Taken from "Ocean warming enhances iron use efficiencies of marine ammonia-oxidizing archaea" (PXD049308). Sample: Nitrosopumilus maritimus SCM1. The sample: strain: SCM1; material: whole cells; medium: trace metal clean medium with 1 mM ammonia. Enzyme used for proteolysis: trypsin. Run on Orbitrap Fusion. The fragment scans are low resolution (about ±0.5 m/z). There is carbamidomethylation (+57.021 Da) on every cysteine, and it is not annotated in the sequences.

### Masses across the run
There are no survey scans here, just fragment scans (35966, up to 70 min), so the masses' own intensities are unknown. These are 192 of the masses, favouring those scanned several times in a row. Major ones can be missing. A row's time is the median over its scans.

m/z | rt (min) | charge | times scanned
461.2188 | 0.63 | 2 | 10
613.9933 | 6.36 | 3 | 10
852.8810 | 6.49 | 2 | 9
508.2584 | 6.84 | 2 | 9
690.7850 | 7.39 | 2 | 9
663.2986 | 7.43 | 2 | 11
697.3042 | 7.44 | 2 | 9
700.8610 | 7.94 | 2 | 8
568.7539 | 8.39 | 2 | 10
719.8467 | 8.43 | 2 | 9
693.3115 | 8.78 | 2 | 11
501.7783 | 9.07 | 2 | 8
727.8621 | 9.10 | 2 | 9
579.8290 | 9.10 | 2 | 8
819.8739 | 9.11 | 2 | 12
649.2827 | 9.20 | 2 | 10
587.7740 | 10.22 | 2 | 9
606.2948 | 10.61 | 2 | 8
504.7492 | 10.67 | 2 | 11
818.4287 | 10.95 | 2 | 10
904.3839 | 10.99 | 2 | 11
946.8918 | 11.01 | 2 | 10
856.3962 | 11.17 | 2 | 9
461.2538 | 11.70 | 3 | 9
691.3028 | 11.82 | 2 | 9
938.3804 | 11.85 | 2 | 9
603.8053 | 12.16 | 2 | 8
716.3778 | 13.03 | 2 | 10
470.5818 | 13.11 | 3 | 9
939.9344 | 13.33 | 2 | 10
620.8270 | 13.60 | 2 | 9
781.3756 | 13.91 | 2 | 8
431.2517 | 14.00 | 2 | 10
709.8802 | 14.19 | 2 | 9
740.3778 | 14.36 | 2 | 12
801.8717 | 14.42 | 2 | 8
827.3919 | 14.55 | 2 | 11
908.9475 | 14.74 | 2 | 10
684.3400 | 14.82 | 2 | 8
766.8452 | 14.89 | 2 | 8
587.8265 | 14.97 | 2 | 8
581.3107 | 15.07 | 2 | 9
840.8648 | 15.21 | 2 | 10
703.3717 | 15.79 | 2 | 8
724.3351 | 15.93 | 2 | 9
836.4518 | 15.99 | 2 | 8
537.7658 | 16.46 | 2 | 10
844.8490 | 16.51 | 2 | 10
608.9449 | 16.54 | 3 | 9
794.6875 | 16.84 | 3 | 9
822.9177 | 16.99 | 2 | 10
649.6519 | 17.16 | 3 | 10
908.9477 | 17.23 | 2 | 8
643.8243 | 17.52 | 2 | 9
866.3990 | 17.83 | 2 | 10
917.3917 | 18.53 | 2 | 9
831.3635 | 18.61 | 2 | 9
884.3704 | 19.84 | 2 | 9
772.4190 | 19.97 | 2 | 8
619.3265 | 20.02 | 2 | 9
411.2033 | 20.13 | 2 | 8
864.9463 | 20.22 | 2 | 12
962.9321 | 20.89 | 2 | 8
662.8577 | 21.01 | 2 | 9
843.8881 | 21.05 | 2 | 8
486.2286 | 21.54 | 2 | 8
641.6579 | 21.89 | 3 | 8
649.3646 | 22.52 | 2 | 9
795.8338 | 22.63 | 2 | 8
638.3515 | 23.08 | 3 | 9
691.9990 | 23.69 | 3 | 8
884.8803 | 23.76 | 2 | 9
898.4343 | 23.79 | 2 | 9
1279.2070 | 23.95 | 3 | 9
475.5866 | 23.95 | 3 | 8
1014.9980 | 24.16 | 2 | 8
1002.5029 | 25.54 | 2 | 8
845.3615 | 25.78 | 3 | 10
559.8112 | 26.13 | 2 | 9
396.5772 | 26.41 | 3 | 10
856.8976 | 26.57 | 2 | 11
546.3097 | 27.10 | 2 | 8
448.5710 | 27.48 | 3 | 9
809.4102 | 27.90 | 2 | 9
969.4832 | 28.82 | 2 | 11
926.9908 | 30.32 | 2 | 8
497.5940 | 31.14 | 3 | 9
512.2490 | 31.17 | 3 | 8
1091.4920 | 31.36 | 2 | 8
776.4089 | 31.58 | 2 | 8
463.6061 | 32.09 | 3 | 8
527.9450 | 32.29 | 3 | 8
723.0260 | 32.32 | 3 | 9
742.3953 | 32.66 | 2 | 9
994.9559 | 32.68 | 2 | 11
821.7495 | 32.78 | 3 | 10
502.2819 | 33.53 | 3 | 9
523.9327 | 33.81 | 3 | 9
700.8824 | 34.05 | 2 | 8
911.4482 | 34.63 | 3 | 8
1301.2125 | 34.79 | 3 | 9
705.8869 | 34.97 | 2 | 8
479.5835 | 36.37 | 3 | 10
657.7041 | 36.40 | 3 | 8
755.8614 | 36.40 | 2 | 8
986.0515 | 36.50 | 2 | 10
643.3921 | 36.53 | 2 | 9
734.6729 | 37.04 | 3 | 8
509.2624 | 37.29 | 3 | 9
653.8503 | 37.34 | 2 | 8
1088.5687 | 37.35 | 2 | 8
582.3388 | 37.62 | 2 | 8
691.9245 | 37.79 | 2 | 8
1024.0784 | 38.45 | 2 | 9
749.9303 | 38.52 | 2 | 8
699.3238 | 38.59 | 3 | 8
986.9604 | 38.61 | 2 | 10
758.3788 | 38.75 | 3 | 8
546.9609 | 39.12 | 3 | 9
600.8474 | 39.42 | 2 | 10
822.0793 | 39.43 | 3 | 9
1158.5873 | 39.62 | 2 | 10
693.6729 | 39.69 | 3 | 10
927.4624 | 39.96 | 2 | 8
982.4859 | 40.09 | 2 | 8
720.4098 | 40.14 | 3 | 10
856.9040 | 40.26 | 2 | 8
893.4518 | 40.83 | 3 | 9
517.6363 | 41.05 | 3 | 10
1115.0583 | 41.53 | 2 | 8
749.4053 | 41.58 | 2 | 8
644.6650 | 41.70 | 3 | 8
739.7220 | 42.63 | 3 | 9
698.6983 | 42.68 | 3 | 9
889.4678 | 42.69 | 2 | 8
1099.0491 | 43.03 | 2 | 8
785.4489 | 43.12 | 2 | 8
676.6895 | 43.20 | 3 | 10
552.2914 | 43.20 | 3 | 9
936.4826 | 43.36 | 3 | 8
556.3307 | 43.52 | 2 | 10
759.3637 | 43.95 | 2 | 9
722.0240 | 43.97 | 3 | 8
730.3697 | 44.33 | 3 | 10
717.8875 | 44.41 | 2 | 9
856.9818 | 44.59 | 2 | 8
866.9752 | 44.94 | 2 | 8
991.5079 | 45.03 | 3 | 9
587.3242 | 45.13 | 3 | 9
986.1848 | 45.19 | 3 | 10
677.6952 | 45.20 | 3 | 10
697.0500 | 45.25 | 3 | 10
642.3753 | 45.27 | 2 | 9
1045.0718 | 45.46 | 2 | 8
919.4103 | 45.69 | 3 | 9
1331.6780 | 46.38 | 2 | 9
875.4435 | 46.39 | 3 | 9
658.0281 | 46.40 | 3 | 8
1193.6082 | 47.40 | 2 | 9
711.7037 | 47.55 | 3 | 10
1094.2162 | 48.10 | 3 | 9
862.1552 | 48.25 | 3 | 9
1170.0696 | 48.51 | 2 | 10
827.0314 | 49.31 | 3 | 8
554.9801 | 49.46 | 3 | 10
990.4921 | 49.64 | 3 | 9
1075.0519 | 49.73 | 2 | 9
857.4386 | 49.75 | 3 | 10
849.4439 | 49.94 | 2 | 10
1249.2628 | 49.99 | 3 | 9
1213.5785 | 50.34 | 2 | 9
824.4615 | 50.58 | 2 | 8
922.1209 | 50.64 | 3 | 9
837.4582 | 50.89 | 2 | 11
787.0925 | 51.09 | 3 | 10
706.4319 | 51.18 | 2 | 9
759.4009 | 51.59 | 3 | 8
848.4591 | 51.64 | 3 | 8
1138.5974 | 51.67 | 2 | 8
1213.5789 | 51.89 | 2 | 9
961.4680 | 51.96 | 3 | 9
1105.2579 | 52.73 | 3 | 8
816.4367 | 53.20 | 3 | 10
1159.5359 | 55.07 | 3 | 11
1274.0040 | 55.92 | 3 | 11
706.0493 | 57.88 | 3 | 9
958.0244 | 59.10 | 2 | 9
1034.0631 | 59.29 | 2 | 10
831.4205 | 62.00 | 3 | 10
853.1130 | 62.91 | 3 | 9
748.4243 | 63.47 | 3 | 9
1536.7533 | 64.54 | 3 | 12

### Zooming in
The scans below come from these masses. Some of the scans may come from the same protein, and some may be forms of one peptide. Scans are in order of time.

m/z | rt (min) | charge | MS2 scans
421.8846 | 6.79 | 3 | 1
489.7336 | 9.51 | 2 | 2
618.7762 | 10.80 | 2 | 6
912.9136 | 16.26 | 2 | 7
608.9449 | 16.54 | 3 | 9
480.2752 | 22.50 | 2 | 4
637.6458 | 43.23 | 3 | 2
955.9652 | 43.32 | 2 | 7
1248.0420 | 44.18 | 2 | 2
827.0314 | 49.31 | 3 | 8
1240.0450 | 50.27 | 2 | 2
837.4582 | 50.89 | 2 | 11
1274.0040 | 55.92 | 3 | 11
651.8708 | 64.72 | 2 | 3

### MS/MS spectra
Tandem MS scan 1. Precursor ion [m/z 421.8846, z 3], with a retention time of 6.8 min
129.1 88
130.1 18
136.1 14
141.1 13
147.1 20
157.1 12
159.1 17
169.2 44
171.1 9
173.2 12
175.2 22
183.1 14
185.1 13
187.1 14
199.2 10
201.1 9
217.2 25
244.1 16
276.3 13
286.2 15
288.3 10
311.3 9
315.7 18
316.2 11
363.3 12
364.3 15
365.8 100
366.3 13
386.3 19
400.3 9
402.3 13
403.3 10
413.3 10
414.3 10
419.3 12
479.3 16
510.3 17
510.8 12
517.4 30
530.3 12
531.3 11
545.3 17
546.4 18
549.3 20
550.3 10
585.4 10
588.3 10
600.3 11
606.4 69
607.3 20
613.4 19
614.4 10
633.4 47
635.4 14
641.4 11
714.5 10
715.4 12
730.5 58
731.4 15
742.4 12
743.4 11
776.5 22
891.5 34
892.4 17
Labelled peaks:
| m/z | ion |
|---|---|
| 175.2 | y1 +R |
| 276.3 | y2 +T |
| 363.3 | y3 +S |
| 549.3 | y5 +EG |
| 606.4 | y6 +G |
| 776.5 | y8 +GI |
| 891.5 | y9 +D |
| 510.3 | y10 2+ +K |
| 187.1 | b3 2+ +LMK |
| 715.4 | b7 |
| 402.3 | y4-H2O |
| 217.2 | a2 |
| 517.4 | a5 |
| 545.3 | b5 or b11 2+ |
| 607.3 | y6 13C |
| 892.4 | y9 13C |
Plausible peptides:
1) LMKDGIGEGSTR, 99%

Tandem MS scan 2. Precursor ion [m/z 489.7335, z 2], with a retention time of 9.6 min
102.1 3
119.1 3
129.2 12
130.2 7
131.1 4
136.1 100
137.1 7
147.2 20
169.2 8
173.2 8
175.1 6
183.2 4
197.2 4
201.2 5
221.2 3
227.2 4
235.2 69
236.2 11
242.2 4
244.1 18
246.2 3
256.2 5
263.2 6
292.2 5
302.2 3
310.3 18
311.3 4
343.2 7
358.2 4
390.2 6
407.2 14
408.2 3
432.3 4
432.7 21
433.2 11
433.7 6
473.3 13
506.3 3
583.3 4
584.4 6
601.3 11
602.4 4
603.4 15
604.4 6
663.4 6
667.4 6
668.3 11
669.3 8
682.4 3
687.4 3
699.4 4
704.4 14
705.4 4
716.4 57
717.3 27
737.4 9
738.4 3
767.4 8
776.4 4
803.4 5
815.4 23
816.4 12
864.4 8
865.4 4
Labelled peaks:
| m/z | ion |
|---|---|
| 147.2 | y1 +K |
| 310.3 | y2 +Y |
| 473.3 | y3 +Y |
| 601.3 | y4 +Q |
| 716.4 | y5 +D |
| 815.4 | y6 +V |
| 263.2 | b2 +YV |
| 506.3 | b4 +DQ |
| 129.2 | y1-H2O |
| 292.2 | y2-H2O |
| 583.3 | y4-H2O |
| 584.4 | y4-NH3 |
| 699.4 | y5-NH3 |
| 235.2 | a2 |
| 602.4 | y4 13C |
| 717.3 | y5 13C |
| 816.4 | y6 13C |
Plausible peptides:
1) YVDQYYK, 99%

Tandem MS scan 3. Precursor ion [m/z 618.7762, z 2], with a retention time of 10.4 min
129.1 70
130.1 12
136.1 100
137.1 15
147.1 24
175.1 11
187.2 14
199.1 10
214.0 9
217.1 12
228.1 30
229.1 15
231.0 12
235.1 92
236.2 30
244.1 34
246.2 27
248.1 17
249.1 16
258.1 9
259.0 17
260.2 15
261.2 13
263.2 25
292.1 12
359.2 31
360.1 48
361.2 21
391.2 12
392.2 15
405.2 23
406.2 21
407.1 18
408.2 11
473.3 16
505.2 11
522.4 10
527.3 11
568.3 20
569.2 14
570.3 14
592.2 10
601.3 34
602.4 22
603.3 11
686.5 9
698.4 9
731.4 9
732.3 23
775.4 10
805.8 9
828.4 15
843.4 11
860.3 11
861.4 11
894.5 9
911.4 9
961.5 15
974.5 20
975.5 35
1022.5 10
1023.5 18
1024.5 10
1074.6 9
Relative to scan 2, the neutral mass is about 258.09 Da heavier. Shared peaks include that scan's b2. Shifted by that mass: that scan's y1 to 405.2 (y3 here), y2 to 568.3 (y4 here), y3 to 731.4 (y5 here), y5 to 974.5 (y7 here).
Labelled peaks:
| m/z | ion |
|---|---|
| 405.2 | y3 +KEE |
| 568.3 | y4 +Y |
| 731.4 | y5 +Y |
| 974.5 | y7 +DQ |
| 263.2 | b2 +YV |
| 259.0 | y2-H2O |
| 360.1 | b3-H2O |
| 235.1 | a2 |
Plausible peptides:
1) YVDQYYKEE, 99%

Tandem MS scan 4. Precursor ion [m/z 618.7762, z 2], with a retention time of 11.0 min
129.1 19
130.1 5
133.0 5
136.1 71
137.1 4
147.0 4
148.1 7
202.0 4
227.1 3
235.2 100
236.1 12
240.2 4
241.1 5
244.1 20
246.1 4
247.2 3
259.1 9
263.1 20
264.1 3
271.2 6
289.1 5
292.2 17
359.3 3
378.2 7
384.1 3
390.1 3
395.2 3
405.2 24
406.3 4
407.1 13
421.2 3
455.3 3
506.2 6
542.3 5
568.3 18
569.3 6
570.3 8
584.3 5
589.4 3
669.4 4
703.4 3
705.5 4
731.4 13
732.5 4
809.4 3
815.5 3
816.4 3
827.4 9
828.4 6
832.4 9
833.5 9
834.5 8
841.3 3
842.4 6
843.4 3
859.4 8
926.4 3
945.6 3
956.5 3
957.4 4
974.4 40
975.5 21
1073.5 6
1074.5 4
Same precursor as scan 3. The peaks in common include that scan's b2, y3, y4, y5 and y7.
Labelled peaks:
| m/z | ion |
|---|---|
| 148.1 | y1 +E |
| 405.2 | y3 +KE |
| 568.3 | y4 +Y |
| 731.4 | y5 +Y |
| 859.4 | y6 +Q |
| 974.4 | y7 +D |
| 1073.5 | y8 +V |
| 263.1 | b2 +YV |
| 378.2 | b3 +D |
| 506.2 | b4 +Q |
| 669.4 | b5 +Y |
| 832.4 | b6 +Y |
| 259.1 | y2-H2O |
| 842.4 | y6-NH3 |
| 956.5 | y7-H2O |
| 957.4 | y7-NH3 |
| 235.2 | a2 |
| 406.3 | y3 13C |
| 569.3 | y4 13C |
| 732.5 | y5 13C |
| 843.4 | y6-NH3 13C |
| 975.5 | y7 13C |
| 1074.5 | y8 13C |
Plausible peptides:
1) YVDQYYKEE, 99%

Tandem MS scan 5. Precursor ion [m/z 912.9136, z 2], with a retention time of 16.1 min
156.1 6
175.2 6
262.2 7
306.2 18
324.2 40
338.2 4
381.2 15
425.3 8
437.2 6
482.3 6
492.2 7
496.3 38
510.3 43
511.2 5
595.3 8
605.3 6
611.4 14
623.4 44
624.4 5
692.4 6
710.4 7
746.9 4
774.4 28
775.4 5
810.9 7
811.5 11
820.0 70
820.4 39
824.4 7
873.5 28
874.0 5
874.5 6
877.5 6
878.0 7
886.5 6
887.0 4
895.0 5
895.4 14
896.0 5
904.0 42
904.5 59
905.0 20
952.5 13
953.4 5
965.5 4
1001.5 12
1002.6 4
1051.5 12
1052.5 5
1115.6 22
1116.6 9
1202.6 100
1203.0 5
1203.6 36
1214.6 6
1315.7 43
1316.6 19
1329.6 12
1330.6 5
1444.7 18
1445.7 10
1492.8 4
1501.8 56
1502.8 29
Labelled peaks:
| m/z | ion |
|---|---|
| 175.2 | y1 +R |
| 262.2 | y2 +S |
| 425.3 | y3 +Y |
| 496.3 | y4 +A |
| 611.4 | y5 +D |
| 774.4 | y6 +Y |
| 873.5 | y7 +V |
| 1001.5 | y8 +Q |
| 1115.6 | y9 +N |
| 1202.6 | y10 +S |
| 1315.7 | y11 +I |
| 1444.7 | y12 +E |
| 1501.8 | y13 +G |
| 820.0 | y14 2+ +H |
| 877.5 | y15 2+ +D |
| 324.2 | b3 +ADH |
| 381.2 | b4 +G |
| 510.3 | b5 +E |
| 623.4 | b6 +I |
| 710.4 | b7 +S |
| 824.4 | b8 +N |
| 952.5 | b9 +Q |
| 1051.5 | b10 +V |
| 1214.6 | b11 +Y |
| 1329.6 | b12 +D |
| 810.9 | y14-H2O 2+ |
| 306.2 | b3-H2O |
| 492.2 | b5-H2O |
| 605.3 | b6-H2O |
| 692.4 | b7-H2O |
| 482.3 | a5 |
| 595.3 | a6 |
| 904.0 | precursor-H2O 2+ |
| 511.2 | b5 13C |
| 624.4 | b6 13C |
| 775.4 | y6 13C |
| 953.4 | b9 13C |
| 1002.6 | y8 13C |
| 1052.5 | b10 13C |
| 1116.6 | y9 13C |
| 1316.6 | y11 13C |
| 1330.6 | b12 13C |
| 1445.7 | y12 13C |
| 1502.8 | y13 13C |
Plausible peptides:
1) ADHGEISNQVYDAYSR, 99%

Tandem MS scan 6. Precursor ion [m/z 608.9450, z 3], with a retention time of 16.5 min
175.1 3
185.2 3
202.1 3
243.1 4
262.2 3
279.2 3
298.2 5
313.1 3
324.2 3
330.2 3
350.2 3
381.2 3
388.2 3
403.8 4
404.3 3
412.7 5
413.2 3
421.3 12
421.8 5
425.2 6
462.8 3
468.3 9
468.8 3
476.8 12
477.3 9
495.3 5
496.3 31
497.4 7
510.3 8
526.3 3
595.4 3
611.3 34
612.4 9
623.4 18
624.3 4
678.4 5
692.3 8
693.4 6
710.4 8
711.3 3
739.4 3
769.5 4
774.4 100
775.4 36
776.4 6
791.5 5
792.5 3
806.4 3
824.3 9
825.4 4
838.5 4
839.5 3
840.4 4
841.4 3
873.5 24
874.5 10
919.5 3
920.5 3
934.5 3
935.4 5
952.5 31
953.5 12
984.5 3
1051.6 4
The same neutral mass as scan 5, at another charge and at about the same time. Shared peaks include scan 5's b10, y1, y2, y3, y4, y5, y6 and y7.
Labelled peaks:
| m/z | ion |
|---|---|
| 175.1 | y1 +R |
| 262.2 | y2 +S |
| 425.2 | y3 +Y |
| 496.3 | y4 +A |
| 611.3 | y5 +D |
| 774.4 | y6 +Y |
| 873.5 | y7 +V |
| 324.2 | b3 +ADH |
| 381.2 | b4 +G |
| 510.3 | b5 +E |
| 623.4 | b6 +I |
| 710.4 | b7 +S |
| 824.3 | b8 +N |
| 412.7 | b8 2+ |
| 952.5 | b9 +Q |
| 476.8 | b9 2+ |
| 1051.6 | b10 +V |
| 526.3 | b10 2+ |
| 984.5 | y8-NH3 |
| 806.4 | b8-H2O |
| 934.5 | b9-H2O |
| 935.4 | b9-NH3 |
| 595.4 | a6 |
| 497.4 | y4 13C |
| 612.4 | y5 13C |
| 624.3 | b6 13C |
| 711.3 | b7 13C |
| 775.4 | y6 13C |
| 825.4 | b8 13C |
| 874.5 | y7 13C |
| 953.5 | b9 13C |
Plausible peptides:
1) ADHGEISNQVYDAYSR, 99%

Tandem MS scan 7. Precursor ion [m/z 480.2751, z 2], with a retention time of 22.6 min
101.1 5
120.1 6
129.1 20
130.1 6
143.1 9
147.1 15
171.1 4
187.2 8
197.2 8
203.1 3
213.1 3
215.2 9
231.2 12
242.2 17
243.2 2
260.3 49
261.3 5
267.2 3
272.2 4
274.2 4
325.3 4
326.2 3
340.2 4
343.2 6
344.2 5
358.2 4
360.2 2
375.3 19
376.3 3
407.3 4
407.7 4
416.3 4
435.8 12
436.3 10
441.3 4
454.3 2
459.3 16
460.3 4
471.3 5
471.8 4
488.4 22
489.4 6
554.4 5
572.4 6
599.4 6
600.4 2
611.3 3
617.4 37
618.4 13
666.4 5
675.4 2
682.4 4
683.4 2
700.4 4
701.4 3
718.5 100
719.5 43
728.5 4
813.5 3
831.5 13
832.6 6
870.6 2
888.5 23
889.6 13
Labelled peaks:
| m/z | ion |
|---|---|
| 147.1 | y1 +K |
| 260.3 | y2 +L |
| 375.3 | y3 +D |
| 488.4 | y4 +I |
| 617.4 | y5 +E |
| 718.5 | y6 +T |
| 831.5 | y7 +L |
| 416.3 | y7 2+ |
| 888.5 | y8 +G |
| 129.1 | b2 +AG |
| 242.2 | b3 +L |
| 343.2 | b4 +T |
| 358.2 | y3-NH3 |
| 599.4 | y5-H2O |
| 870.6 | y8-H2O |
| 435.8 | y8-H2O 2+ |
| 325.3 | b4-H2O |
| 454.3 | b5-H2O |
| 682.4 | b7-H2O |
| 101.1 | a2 |
| 376.3 | y3 13C |
| 489.4 | y4 13C |
| 618.4 | y5 13C |
| 683.4 | b7-H2O 13C |
| 719.5 | y6 13C |
| 832.6 | y7 13C |
| 889.6 | y8 13C |
Plausible peptides:
1) AGLTEIDLK, 99%

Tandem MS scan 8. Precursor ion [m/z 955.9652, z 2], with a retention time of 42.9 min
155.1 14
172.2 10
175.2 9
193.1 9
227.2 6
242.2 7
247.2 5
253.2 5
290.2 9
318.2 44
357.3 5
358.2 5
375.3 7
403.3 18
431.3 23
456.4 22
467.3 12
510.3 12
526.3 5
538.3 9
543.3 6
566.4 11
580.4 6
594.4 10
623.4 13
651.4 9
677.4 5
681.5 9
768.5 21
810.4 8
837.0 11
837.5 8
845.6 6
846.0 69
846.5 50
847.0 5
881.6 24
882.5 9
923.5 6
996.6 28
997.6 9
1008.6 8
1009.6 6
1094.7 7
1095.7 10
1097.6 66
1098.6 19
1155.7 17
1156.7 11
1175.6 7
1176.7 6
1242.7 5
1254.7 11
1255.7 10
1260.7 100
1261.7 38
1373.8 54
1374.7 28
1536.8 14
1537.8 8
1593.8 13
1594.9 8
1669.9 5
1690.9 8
Labelled peaks:
| m/z | ion |
|---|---|
| 175.2 | y1 +R |
| 467.3 | y3 +YE |
| 580.4 | y4 +I |
| 681.5 | y5 +T |
| 768.5 | y6 +S |
| 881.6 | y7 +L |
| 996.6 | y8 +D |
| 1097.6 | y9 +T |
| 1260.7 | y10 +Y |
| 1373.8 | y11 +L |
| 1536.8 | y12 +Y |
| 1593.8 | y13 +G |
| 1690.9 | y14 +P |
| 846.0 | y14 2+ |
| 318.2 | b3 +GYP |
| 375.3 | b4 +G |
| 538.3 | b5 +Y |
| 651.4 | b6 +L |
| 1242.7 | y10-H2O |
| 837.0 | y14-H2O 2+ |
| 357.3 | b4-H2O |
| 193.1 | a2 |
| 290.2 | a3 |
| 510.3 | a5 |
| 623.4 | a6 |
| 882.5 | y7 13C |
| 997.6 | y8 13C |
| 1098.6 | y9 13C |
| 1261.7 | y10 13C |
| 1374.7 | y11 13C |
| 1537.8 | y12 13C |
| 1594.9 | y13 13C |
Plausible peptides:
1) GYPGYLYTDLSTIYER, 99%

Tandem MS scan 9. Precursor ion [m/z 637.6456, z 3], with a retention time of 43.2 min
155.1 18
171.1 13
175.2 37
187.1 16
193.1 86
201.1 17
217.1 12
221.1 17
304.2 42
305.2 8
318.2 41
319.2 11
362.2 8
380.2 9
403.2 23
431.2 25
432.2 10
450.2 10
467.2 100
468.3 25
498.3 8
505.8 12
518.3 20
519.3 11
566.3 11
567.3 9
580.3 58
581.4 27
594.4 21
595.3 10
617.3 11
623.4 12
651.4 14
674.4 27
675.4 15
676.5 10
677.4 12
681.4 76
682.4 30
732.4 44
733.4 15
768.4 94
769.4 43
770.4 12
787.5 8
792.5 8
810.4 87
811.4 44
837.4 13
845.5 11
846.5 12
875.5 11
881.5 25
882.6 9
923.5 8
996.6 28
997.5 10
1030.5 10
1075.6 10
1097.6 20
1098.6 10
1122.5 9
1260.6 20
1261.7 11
The same neutral mass as scan 8, at another charge and at about the same time. The peaks in common include that scan's y3, y4, y5, y6, y7, y8, y9 and y10.
Labelled peaks:
| m/z | ion |
|---|---|
| 175.2 | y1 +R |
| 304.2 | y2 +E |
| 467.2 | y3 +Y |
| 580.3 | y4 +I |
| 681.4 | y5 +T |
| 768.4 | y6 +S |
| 881.5 | y7 +L |
| 996.6 | y8 +D |
| 1097.6 | y9 +T |
| 1260.6 | y10 +Y |
| 221.1 | b2 +GY |
| 318.2 | b3 +P |
| 651.4 | b6 +GYL |
| 1030.5 | b9 +YTD |
| 450.2 | y3-NH3 |
| 193.1 | a2 |
| 623.4 | a6 |
| 468.3 | y3 13C |
| 581.4 | y4 13C |
| 682.4 | y5 13C |
| 769.4 | y6 13C |
| 882.6 | y7 13C |
| 997.5 | y8 13C |
| 1098.6 | y9 13C |
| 1261.7 | y10 13C |
Plausible peptides:
1) GYPGYLYTDLSTIYER, 99%

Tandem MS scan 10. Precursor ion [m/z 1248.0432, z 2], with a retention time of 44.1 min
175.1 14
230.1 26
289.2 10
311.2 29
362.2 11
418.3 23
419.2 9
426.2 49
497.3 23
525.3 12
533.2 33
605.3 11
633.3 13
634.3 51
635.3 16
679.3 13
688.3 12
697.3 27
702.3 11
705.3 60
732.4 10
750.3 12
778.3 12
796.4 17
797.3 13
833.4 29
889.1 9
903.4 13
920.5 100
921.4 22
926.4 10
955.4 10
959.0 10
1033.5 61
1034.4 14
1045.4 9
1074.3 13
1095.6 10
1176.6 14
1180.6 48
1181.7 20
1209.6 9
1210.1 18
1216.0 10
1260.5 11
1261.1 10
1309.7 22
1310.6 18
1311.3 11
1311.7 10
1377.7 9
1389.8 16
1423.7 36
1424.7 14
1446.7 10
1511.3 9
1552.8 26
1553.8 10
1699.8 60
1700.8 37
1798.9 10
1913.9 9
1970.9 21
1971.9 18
Labelled peaks:
| m/z | ion |
|---|---|
| 175.1 | y1 +R |
| 289.2 | y2 +N |
| 418.3 | y3 +E |
| 533.2 | y4 +D |
| 634.3 | y5 +T |
| 705.3 | y6 +A |
| 833.4 | y7 +Q |
| 920.5 | y8 +S |
| 1033.5 | y9 +L |
| 1180.6 | y10 +F |
| 1309.7 | y11 +E |
| 1423.7 | y12 +N |
| 1552.8 | y13 +E |
| 1699.8 | y14 +F |
| 1798.9 | y15 +V |
| 1913.9 | y16 +D |
| 1970.9 | y17 +G |
| 311.2 | b2 +YM[Oxidation] |
| 426.2 | b3 +D |
| 525.3 | b4 +V |
| 697.3 | b6 +GD |
| 796.4 | b7 +V |
| 688.3 | y6-NH3 |
| 903.4 | y8-NH3 |
| 679.3 | b6-H2O |
| 778.3 | b7-H2O |
| 926.4 | b8-NH3 |
| 497.3 | a4 |
| 419.2 | y3 13C |
| 635.3 | y5 13C |
| 921.4 | y8 13C |
| 1034.4 | y9 13C |
| 1181.7 | y10 13C |
| 1310.6 | y11 13C |
| 1424.7 | y12 13C |
| 1553.8 | y13 13C |
| 1700.8 | y14 13C |
| 1971.9 | y17 13C |
Plausible peptides:
1) YM[Oxidation]DVGDVFENEFLSQATDENR, 99%

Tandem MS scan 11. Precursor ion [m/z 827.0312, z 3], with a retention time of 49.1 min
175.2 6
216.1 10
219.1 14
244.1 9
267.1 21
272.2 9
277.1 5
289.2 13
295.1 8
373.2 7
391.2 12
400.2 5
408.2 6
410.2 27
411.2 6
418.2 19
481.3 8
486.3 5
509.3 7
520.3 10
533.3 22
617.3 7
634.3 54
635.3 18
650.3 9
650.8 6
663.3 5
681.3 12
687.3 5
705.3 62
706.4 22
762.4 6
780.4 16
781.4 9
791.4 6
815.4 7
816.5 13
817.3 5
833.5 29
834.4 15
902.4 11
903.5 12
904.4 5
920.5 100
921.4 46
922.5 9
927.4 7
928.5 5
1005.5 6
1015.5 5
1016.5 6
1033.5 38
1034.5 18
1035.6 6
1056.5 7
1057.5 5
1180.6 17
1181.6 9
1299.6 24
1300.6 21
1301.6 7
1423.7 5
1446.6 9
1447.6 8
Compared with scan 10, this peptide measures about 16.00 Da lighter. Shared peaks include that scan's y4, y5, y6, y7, y8, y9, y10 and y12. Moved by the same mass: that scan's b2 to 295.1, b3 to 410.2, b4 to 509.3, b6 to 681.3, b7 to 780.4.
Labelled peaks:
| m/z | ion |
|---|---|
| 175.2 | y1 +R |
| 289.2 | y2 +N |
| 418.2 | y3 +E |
| 533.3 | y4 +D |
| 634.3 | y5 +T |
| 705.3 | y6 +A |
| 833.5 | y7 +Q |
| 920.5 | y8 +S |
| 1033.5 | y9 +L |
| 1180.6 | y10 +F |
| 1423.7 | y12 +NE |
| 295.1 | b2 +YM |
| 410.2 | b3 +D |
| 509.3 | b4 +V |
| 681.3 | b6 +GD |
| 780.4 | b7 +V |
| 927.4 | b8 +F |
| 1056.5 | b9 +E |
| 1299.6 | b11 +NE |
| 650.3 | b11 2+ |
| 1446.6 | b12 +F |
| 272.2 | y2-NH3 |
| 400.2 | y3-H2O |
| 617.3 | y5-NH3 |
| 687.3 | y6-H2O |
| 816.5 | y7-NH3 |
| 902.4 | y8-H2O |
| 903.5 | y8-NH3 |
| 1015.5 | y9-H2O |
| 1016.5 | y9-NH3 |
| 277.1 | b2-H2O |
| 663.3 | b6-H2O |
| 762.4 | b7-H2O |
| 481.3 | a4 |
| 267.1 | a2 or y4 2+ |
| 411.2 | b3 13C |
| 635.3 | y5 13C |
| 706.4 | y6 13C |
| 781.4 | b7 13C |
| 817.3 | y7-NH3 13C |
| 834.4 | y7 13C |
| 904.4 | y8-NH3 13C |
| 921.4 | y8 13C |
| 928.5 | b8 13C |
| 1034.5 | y9 13C |
| 1057.5 | b9 13C |
| 1181.6 | y10 13C |
| 1300.6 | b11 13C |
| 1447.6 | b12 13C |
Plausible peptides:
1) YMDVGDVFENEFLSQATDENR, 99%

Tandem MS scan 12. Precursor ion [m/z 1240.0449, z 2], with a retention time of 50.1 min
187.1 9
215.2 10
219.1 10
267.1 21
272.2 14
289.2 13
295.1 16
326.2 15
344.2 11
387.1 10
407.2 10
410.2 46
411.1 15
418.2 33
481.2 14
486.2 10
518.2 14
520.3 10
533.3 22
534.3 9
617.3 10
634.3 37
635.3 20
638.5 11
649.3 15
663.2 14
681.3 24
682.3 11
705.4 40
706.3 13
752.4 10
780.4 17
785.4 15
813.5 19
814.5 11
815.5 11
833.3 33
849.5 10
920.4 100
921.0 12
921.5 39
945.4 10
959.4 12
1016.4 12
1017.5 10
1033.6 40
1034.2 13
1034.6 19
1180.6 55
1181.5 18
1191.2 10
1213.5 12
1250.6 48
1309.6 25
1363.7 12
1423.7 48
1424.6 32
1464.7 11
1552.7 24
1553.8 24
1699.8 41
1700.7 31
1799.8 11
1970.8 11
Same neutral mass as scan 11, in a different charge state. Recurring here: that scan's y4, y5, y6, y7, y8, y9, y10 and y12.
Labelled peaks:
| m/z | ion |
|---|---|
| 289.2 | y2 +NR |
| 418.2 | y3 +E |
| 533.3 | y4 +D |
| 634.3 | y5 +T |
| 705.4 | y6 +A |
| 833.3 | y7 +Q |
| 920.4 | y8 +S |
| 1033.6 | y9 +L |
| 1180.6 | y10 +F |
| 1309.6 | y11 +E |
| 1423.7 | y12 +N |
| 1552.7 | y13 +E |
| 1699.8 | y14 +F |
| 1970.8 | y17 +GDV |
| 295.1 | b2 +YM |
| 410.2 | b3 +D |
| 681.3 | b6 +VGD |
| 780.4 | b7 +V |
| 272.2 | y2-NH3 |
| 617.3 | y5-NH3 |
| 1016.4 | y9-NH3 |
| 663.2 | b6-H2O |
| 267.1 | a2 |
| 481.2 | a4 |
| 752.4 | a7 |
| 411.1 | b3 13C |
| 534.3 | y4 13C |
| 635.3 | y5 13C |
| 682.3 | b6 13C |
| 706.3 | y6 13C |
| 1181.5 | y10 13C |
| 1424.6 | y12 13C |
| 1553.8 | y13 13C |
| 1700.7 | y14 13C |
Plausible peptides:
1) YMDVGDVFENEFLSQATDENR, 99%

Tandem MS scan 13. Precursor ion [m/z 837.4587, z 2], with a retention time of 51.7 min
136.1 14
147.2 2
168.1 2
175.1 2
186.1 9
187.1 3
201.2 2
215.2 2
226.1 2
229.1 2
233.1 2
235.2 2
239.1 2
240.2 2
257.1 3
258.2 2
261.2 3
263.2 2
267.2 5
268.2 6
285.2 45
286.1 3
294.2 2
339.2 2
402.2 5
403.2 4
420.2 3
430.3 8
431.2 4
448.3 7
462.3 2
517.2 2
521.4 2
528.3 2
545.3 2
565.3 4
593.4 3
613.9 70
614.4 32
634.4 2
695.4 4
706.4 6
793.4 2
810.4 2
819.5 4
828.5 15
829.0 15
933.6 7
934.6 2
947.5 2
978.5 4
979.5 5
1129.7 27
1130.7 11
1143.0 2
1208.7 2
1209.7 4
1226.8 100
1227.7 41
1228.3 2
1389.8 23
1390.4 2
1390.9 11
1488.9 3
Labelled peaks:
| m/z | ion |
|---|---|
| 175.1 | y1 +R |
| 462.3 | y4 +SLS |
| 593.4 | y5 +M |
| 706.4 | y6 +L |
| 819.5 | y7 +I |
| 933.6 | y8 +N |
| 1129.7 | y10 +PV |
| 565.3 | y10 2+ |
| 1226.8 | y11 +P |
| 613.9 | y11 2+ |
| 1389.8 | y12 +Y |
| 695.4 | y12 2+ |
| 1488.9 | y13 +V |
| 186.1 | b2 +QG |
| 285.2 | b3 +V |
| 448.3 | b4 +Y |
| 545.3 | b5 +P |
| 1208.7 | y11-H2O |
| 1209.7 | y11-NH3 |
| 168.1 | b2-H2O |
| 267.2 | b3-H2O |
| 268.2 | b3-NH3 |
| 430.3 | b4-H2O |
| 528.3 | b5-NH3 |
| 257.1 | a3 |
| 420.2 | a4 |
| 828.5 | precursor-H2O 2+ |
| 136.1 | Imm-Y |
| 934.6 | y8 13C |
| 1130.7 | y10 13C |
| 1227.7 | y11 13C |
Plausible peptides:
1) QGVYPPVNILMSLSR, 99%

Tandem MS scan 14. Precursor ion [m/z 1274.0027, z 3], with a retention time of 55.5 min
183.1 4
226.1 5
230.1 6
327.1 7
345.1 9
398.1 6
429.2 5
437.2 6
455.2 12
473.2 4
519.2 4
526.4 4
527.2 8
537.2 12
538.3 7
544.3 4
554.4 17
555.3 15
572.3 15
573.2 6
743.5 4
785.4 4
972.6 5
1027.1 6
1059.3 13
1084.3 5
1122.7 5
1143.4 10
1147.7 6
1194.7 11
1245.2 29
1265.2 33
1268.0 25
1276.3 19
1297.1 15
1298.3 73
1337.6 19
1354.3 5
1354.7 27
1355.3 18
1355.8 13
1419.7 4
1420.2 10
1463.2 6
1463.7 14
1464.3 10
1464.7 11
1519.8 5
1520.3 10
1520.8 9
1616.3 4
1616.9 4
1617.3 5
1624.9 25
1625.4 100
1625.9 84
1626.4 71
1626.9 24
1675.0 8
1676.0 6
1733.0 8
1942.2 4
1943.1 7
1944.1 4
Labelled peaks:
| m/z | ion |
|---|---|
| 972.6 | y9 |
| 1942.2 | y18 |
| 1354.7 | y25 2+ |
| 1419.7 | y26 2+ +M |
| 1463.2 | y27 2+ +S |
| 1624.9 | y30 2+ +PIL |
| 473.2 | b5 |
| 572.3 | b6 +V |
| 1616.9 | y15-H2O |
| 226.1 | b3-H2O |
| 455.2 | b5-H2O |
| 554.4 | b6-H2O |
| 544.3 | a6 |
| 345.1 | b4 or y3 |
| 1297.1 | y24-H2O 2+ or y24-NH3 2+ |
| 1268.0 | precursor-H2O 3+ |
| 573.2 | b6 13C |
Plausible peptides:
1) GSVTQVPILSMPSDDITHPIPDLTGYITEGQIVLGR, 90%

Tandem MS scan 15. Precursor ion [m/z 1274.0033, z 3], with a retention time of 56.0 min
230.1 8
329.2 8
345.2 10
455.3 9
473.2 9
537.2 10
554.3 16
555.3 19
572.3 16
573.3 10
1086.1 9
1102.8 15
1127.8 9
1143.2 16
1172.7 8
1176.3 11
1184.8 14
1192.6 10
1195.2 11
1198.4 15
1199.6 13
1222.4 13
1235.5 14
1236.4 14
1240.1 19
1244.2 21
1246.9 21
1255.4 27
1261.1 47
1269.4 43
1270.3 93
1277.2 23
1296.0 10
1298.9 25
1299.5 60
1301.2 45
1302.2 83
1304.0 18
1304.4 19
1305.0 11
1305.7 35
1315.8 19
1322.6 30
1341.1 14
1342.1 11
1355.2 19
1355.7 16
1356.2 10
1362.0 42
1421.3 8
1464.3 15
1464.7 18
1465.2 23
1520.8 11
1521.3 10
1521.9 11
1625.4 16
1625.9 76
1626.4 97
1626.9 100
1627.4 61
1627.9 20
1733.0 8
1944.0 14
Labelled peaks:
| m/z | ion |
|---|---|
| 1305.7 | y12 |
| 1255.4 | y35 3+ |
| 473.2 | b5 |
| 572.3 | b6 +V |
| 455.3 | b5-H2O |
| 554.3 | b6-H2O |
| 555.3 | b6-NH3 |
| 1192.6 | b12-H2O |
| 345.2 | y3 or b4 |
Plausible peptides:
1) GSVTQVPILSMPSDDITHPIPDLTGYITEGQIVLGR, 60%
2) anything else, 40%

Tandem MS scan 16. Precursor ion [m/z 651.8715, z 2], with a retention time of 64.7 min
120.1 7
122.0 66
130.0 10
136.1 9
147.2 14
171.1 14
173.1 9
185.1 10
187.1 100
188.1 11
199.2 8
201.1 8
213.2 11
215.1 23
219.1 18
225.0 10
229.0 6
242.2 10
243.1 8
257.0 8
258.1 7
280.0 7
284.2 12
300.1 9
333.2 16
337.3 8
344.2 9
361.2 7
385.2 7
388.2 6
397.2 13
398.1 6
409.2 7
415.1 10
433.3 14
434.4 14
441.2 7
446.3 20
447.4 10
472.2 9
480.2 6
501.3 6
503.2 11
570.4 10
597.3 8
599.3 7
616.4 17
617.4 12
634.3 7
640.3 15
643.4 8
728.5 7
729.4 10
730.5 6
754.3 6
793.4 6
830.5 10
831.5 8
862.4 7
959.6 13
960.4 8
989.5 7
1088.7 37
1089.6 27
Labelled peaks:
| m/z | ion |
|---|---|
| 147.2 | y1 +K |
| 333.2 | y2 +W |
| 446.3 | y3 +L |
| 616.4 | y5 +GI |
| 729.4 | y6 +L |
| 830.5 | y7 +T |
| 959.6 | y8 +E |
| 480.2 | y8 2+ |
| 1088.7 | y9 +E |
| 215.1 | b2 +TI |
| 344.2 | b3 +E |
| 130.0 | y1-NH3 |
| 599.3 | y5-NH3 |
| 187.1 | a2 |
| 960.4 | y8 13C |
| 1089.6 | y9 13C |
Plausible peptides:
1) TIEETLGILWK, 99%

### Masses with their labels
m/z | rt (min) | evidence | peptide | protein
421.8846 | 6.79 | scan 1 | LMKDGIGEGSTR | atpB
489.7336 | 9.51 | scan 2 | YVDQYYK | atpB
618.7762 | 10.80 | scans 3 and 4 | YVDQYYKEE | atpB
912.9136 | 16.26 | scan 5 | ADHGEISNQVYDAYSR | atpB
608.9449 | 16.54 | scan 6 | ADHGEISNQVYDAYSR | atpB
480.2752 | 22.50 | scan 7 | AGLTEIDLK | atpB
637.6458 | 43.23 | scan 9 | GYPGYLYTDLSTIYER | atpB
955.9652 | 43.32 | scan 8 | GYPGYLYTDLSTIYER | atpB
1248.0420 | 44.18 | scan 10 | YM[Oxidation]DVGDVFENEFLSQATDENR | atpB
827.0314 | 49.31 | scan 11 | YMDVGDVFENEFLSQATDENR | atpB
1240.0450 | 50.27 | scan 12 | YMDVGDVFENEFLSQATDENR | atpB
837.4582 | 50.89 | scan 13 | QGVYPPVNILMSLSR | atpB
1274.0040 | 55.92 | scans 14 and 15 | GSVTQVPILSMPSDDITHPIPDLTGYITEGQIVLGR | atpB
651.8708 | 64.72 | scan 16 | TIEETLGILWK | atpB

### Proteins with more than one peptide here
- Scans 1, 2, 3, 4, 5, 6, 7, 8, 9, 10, 11, 12, 13, 14 and 16: 10 peptides of A-type ATP synthase subunit B (atpB, A9A2Q9). These scans cover residues 276-291, 300-335, 340-382, 396-436 and 453-461 of its 461 residues. Scan 15 may belong here too.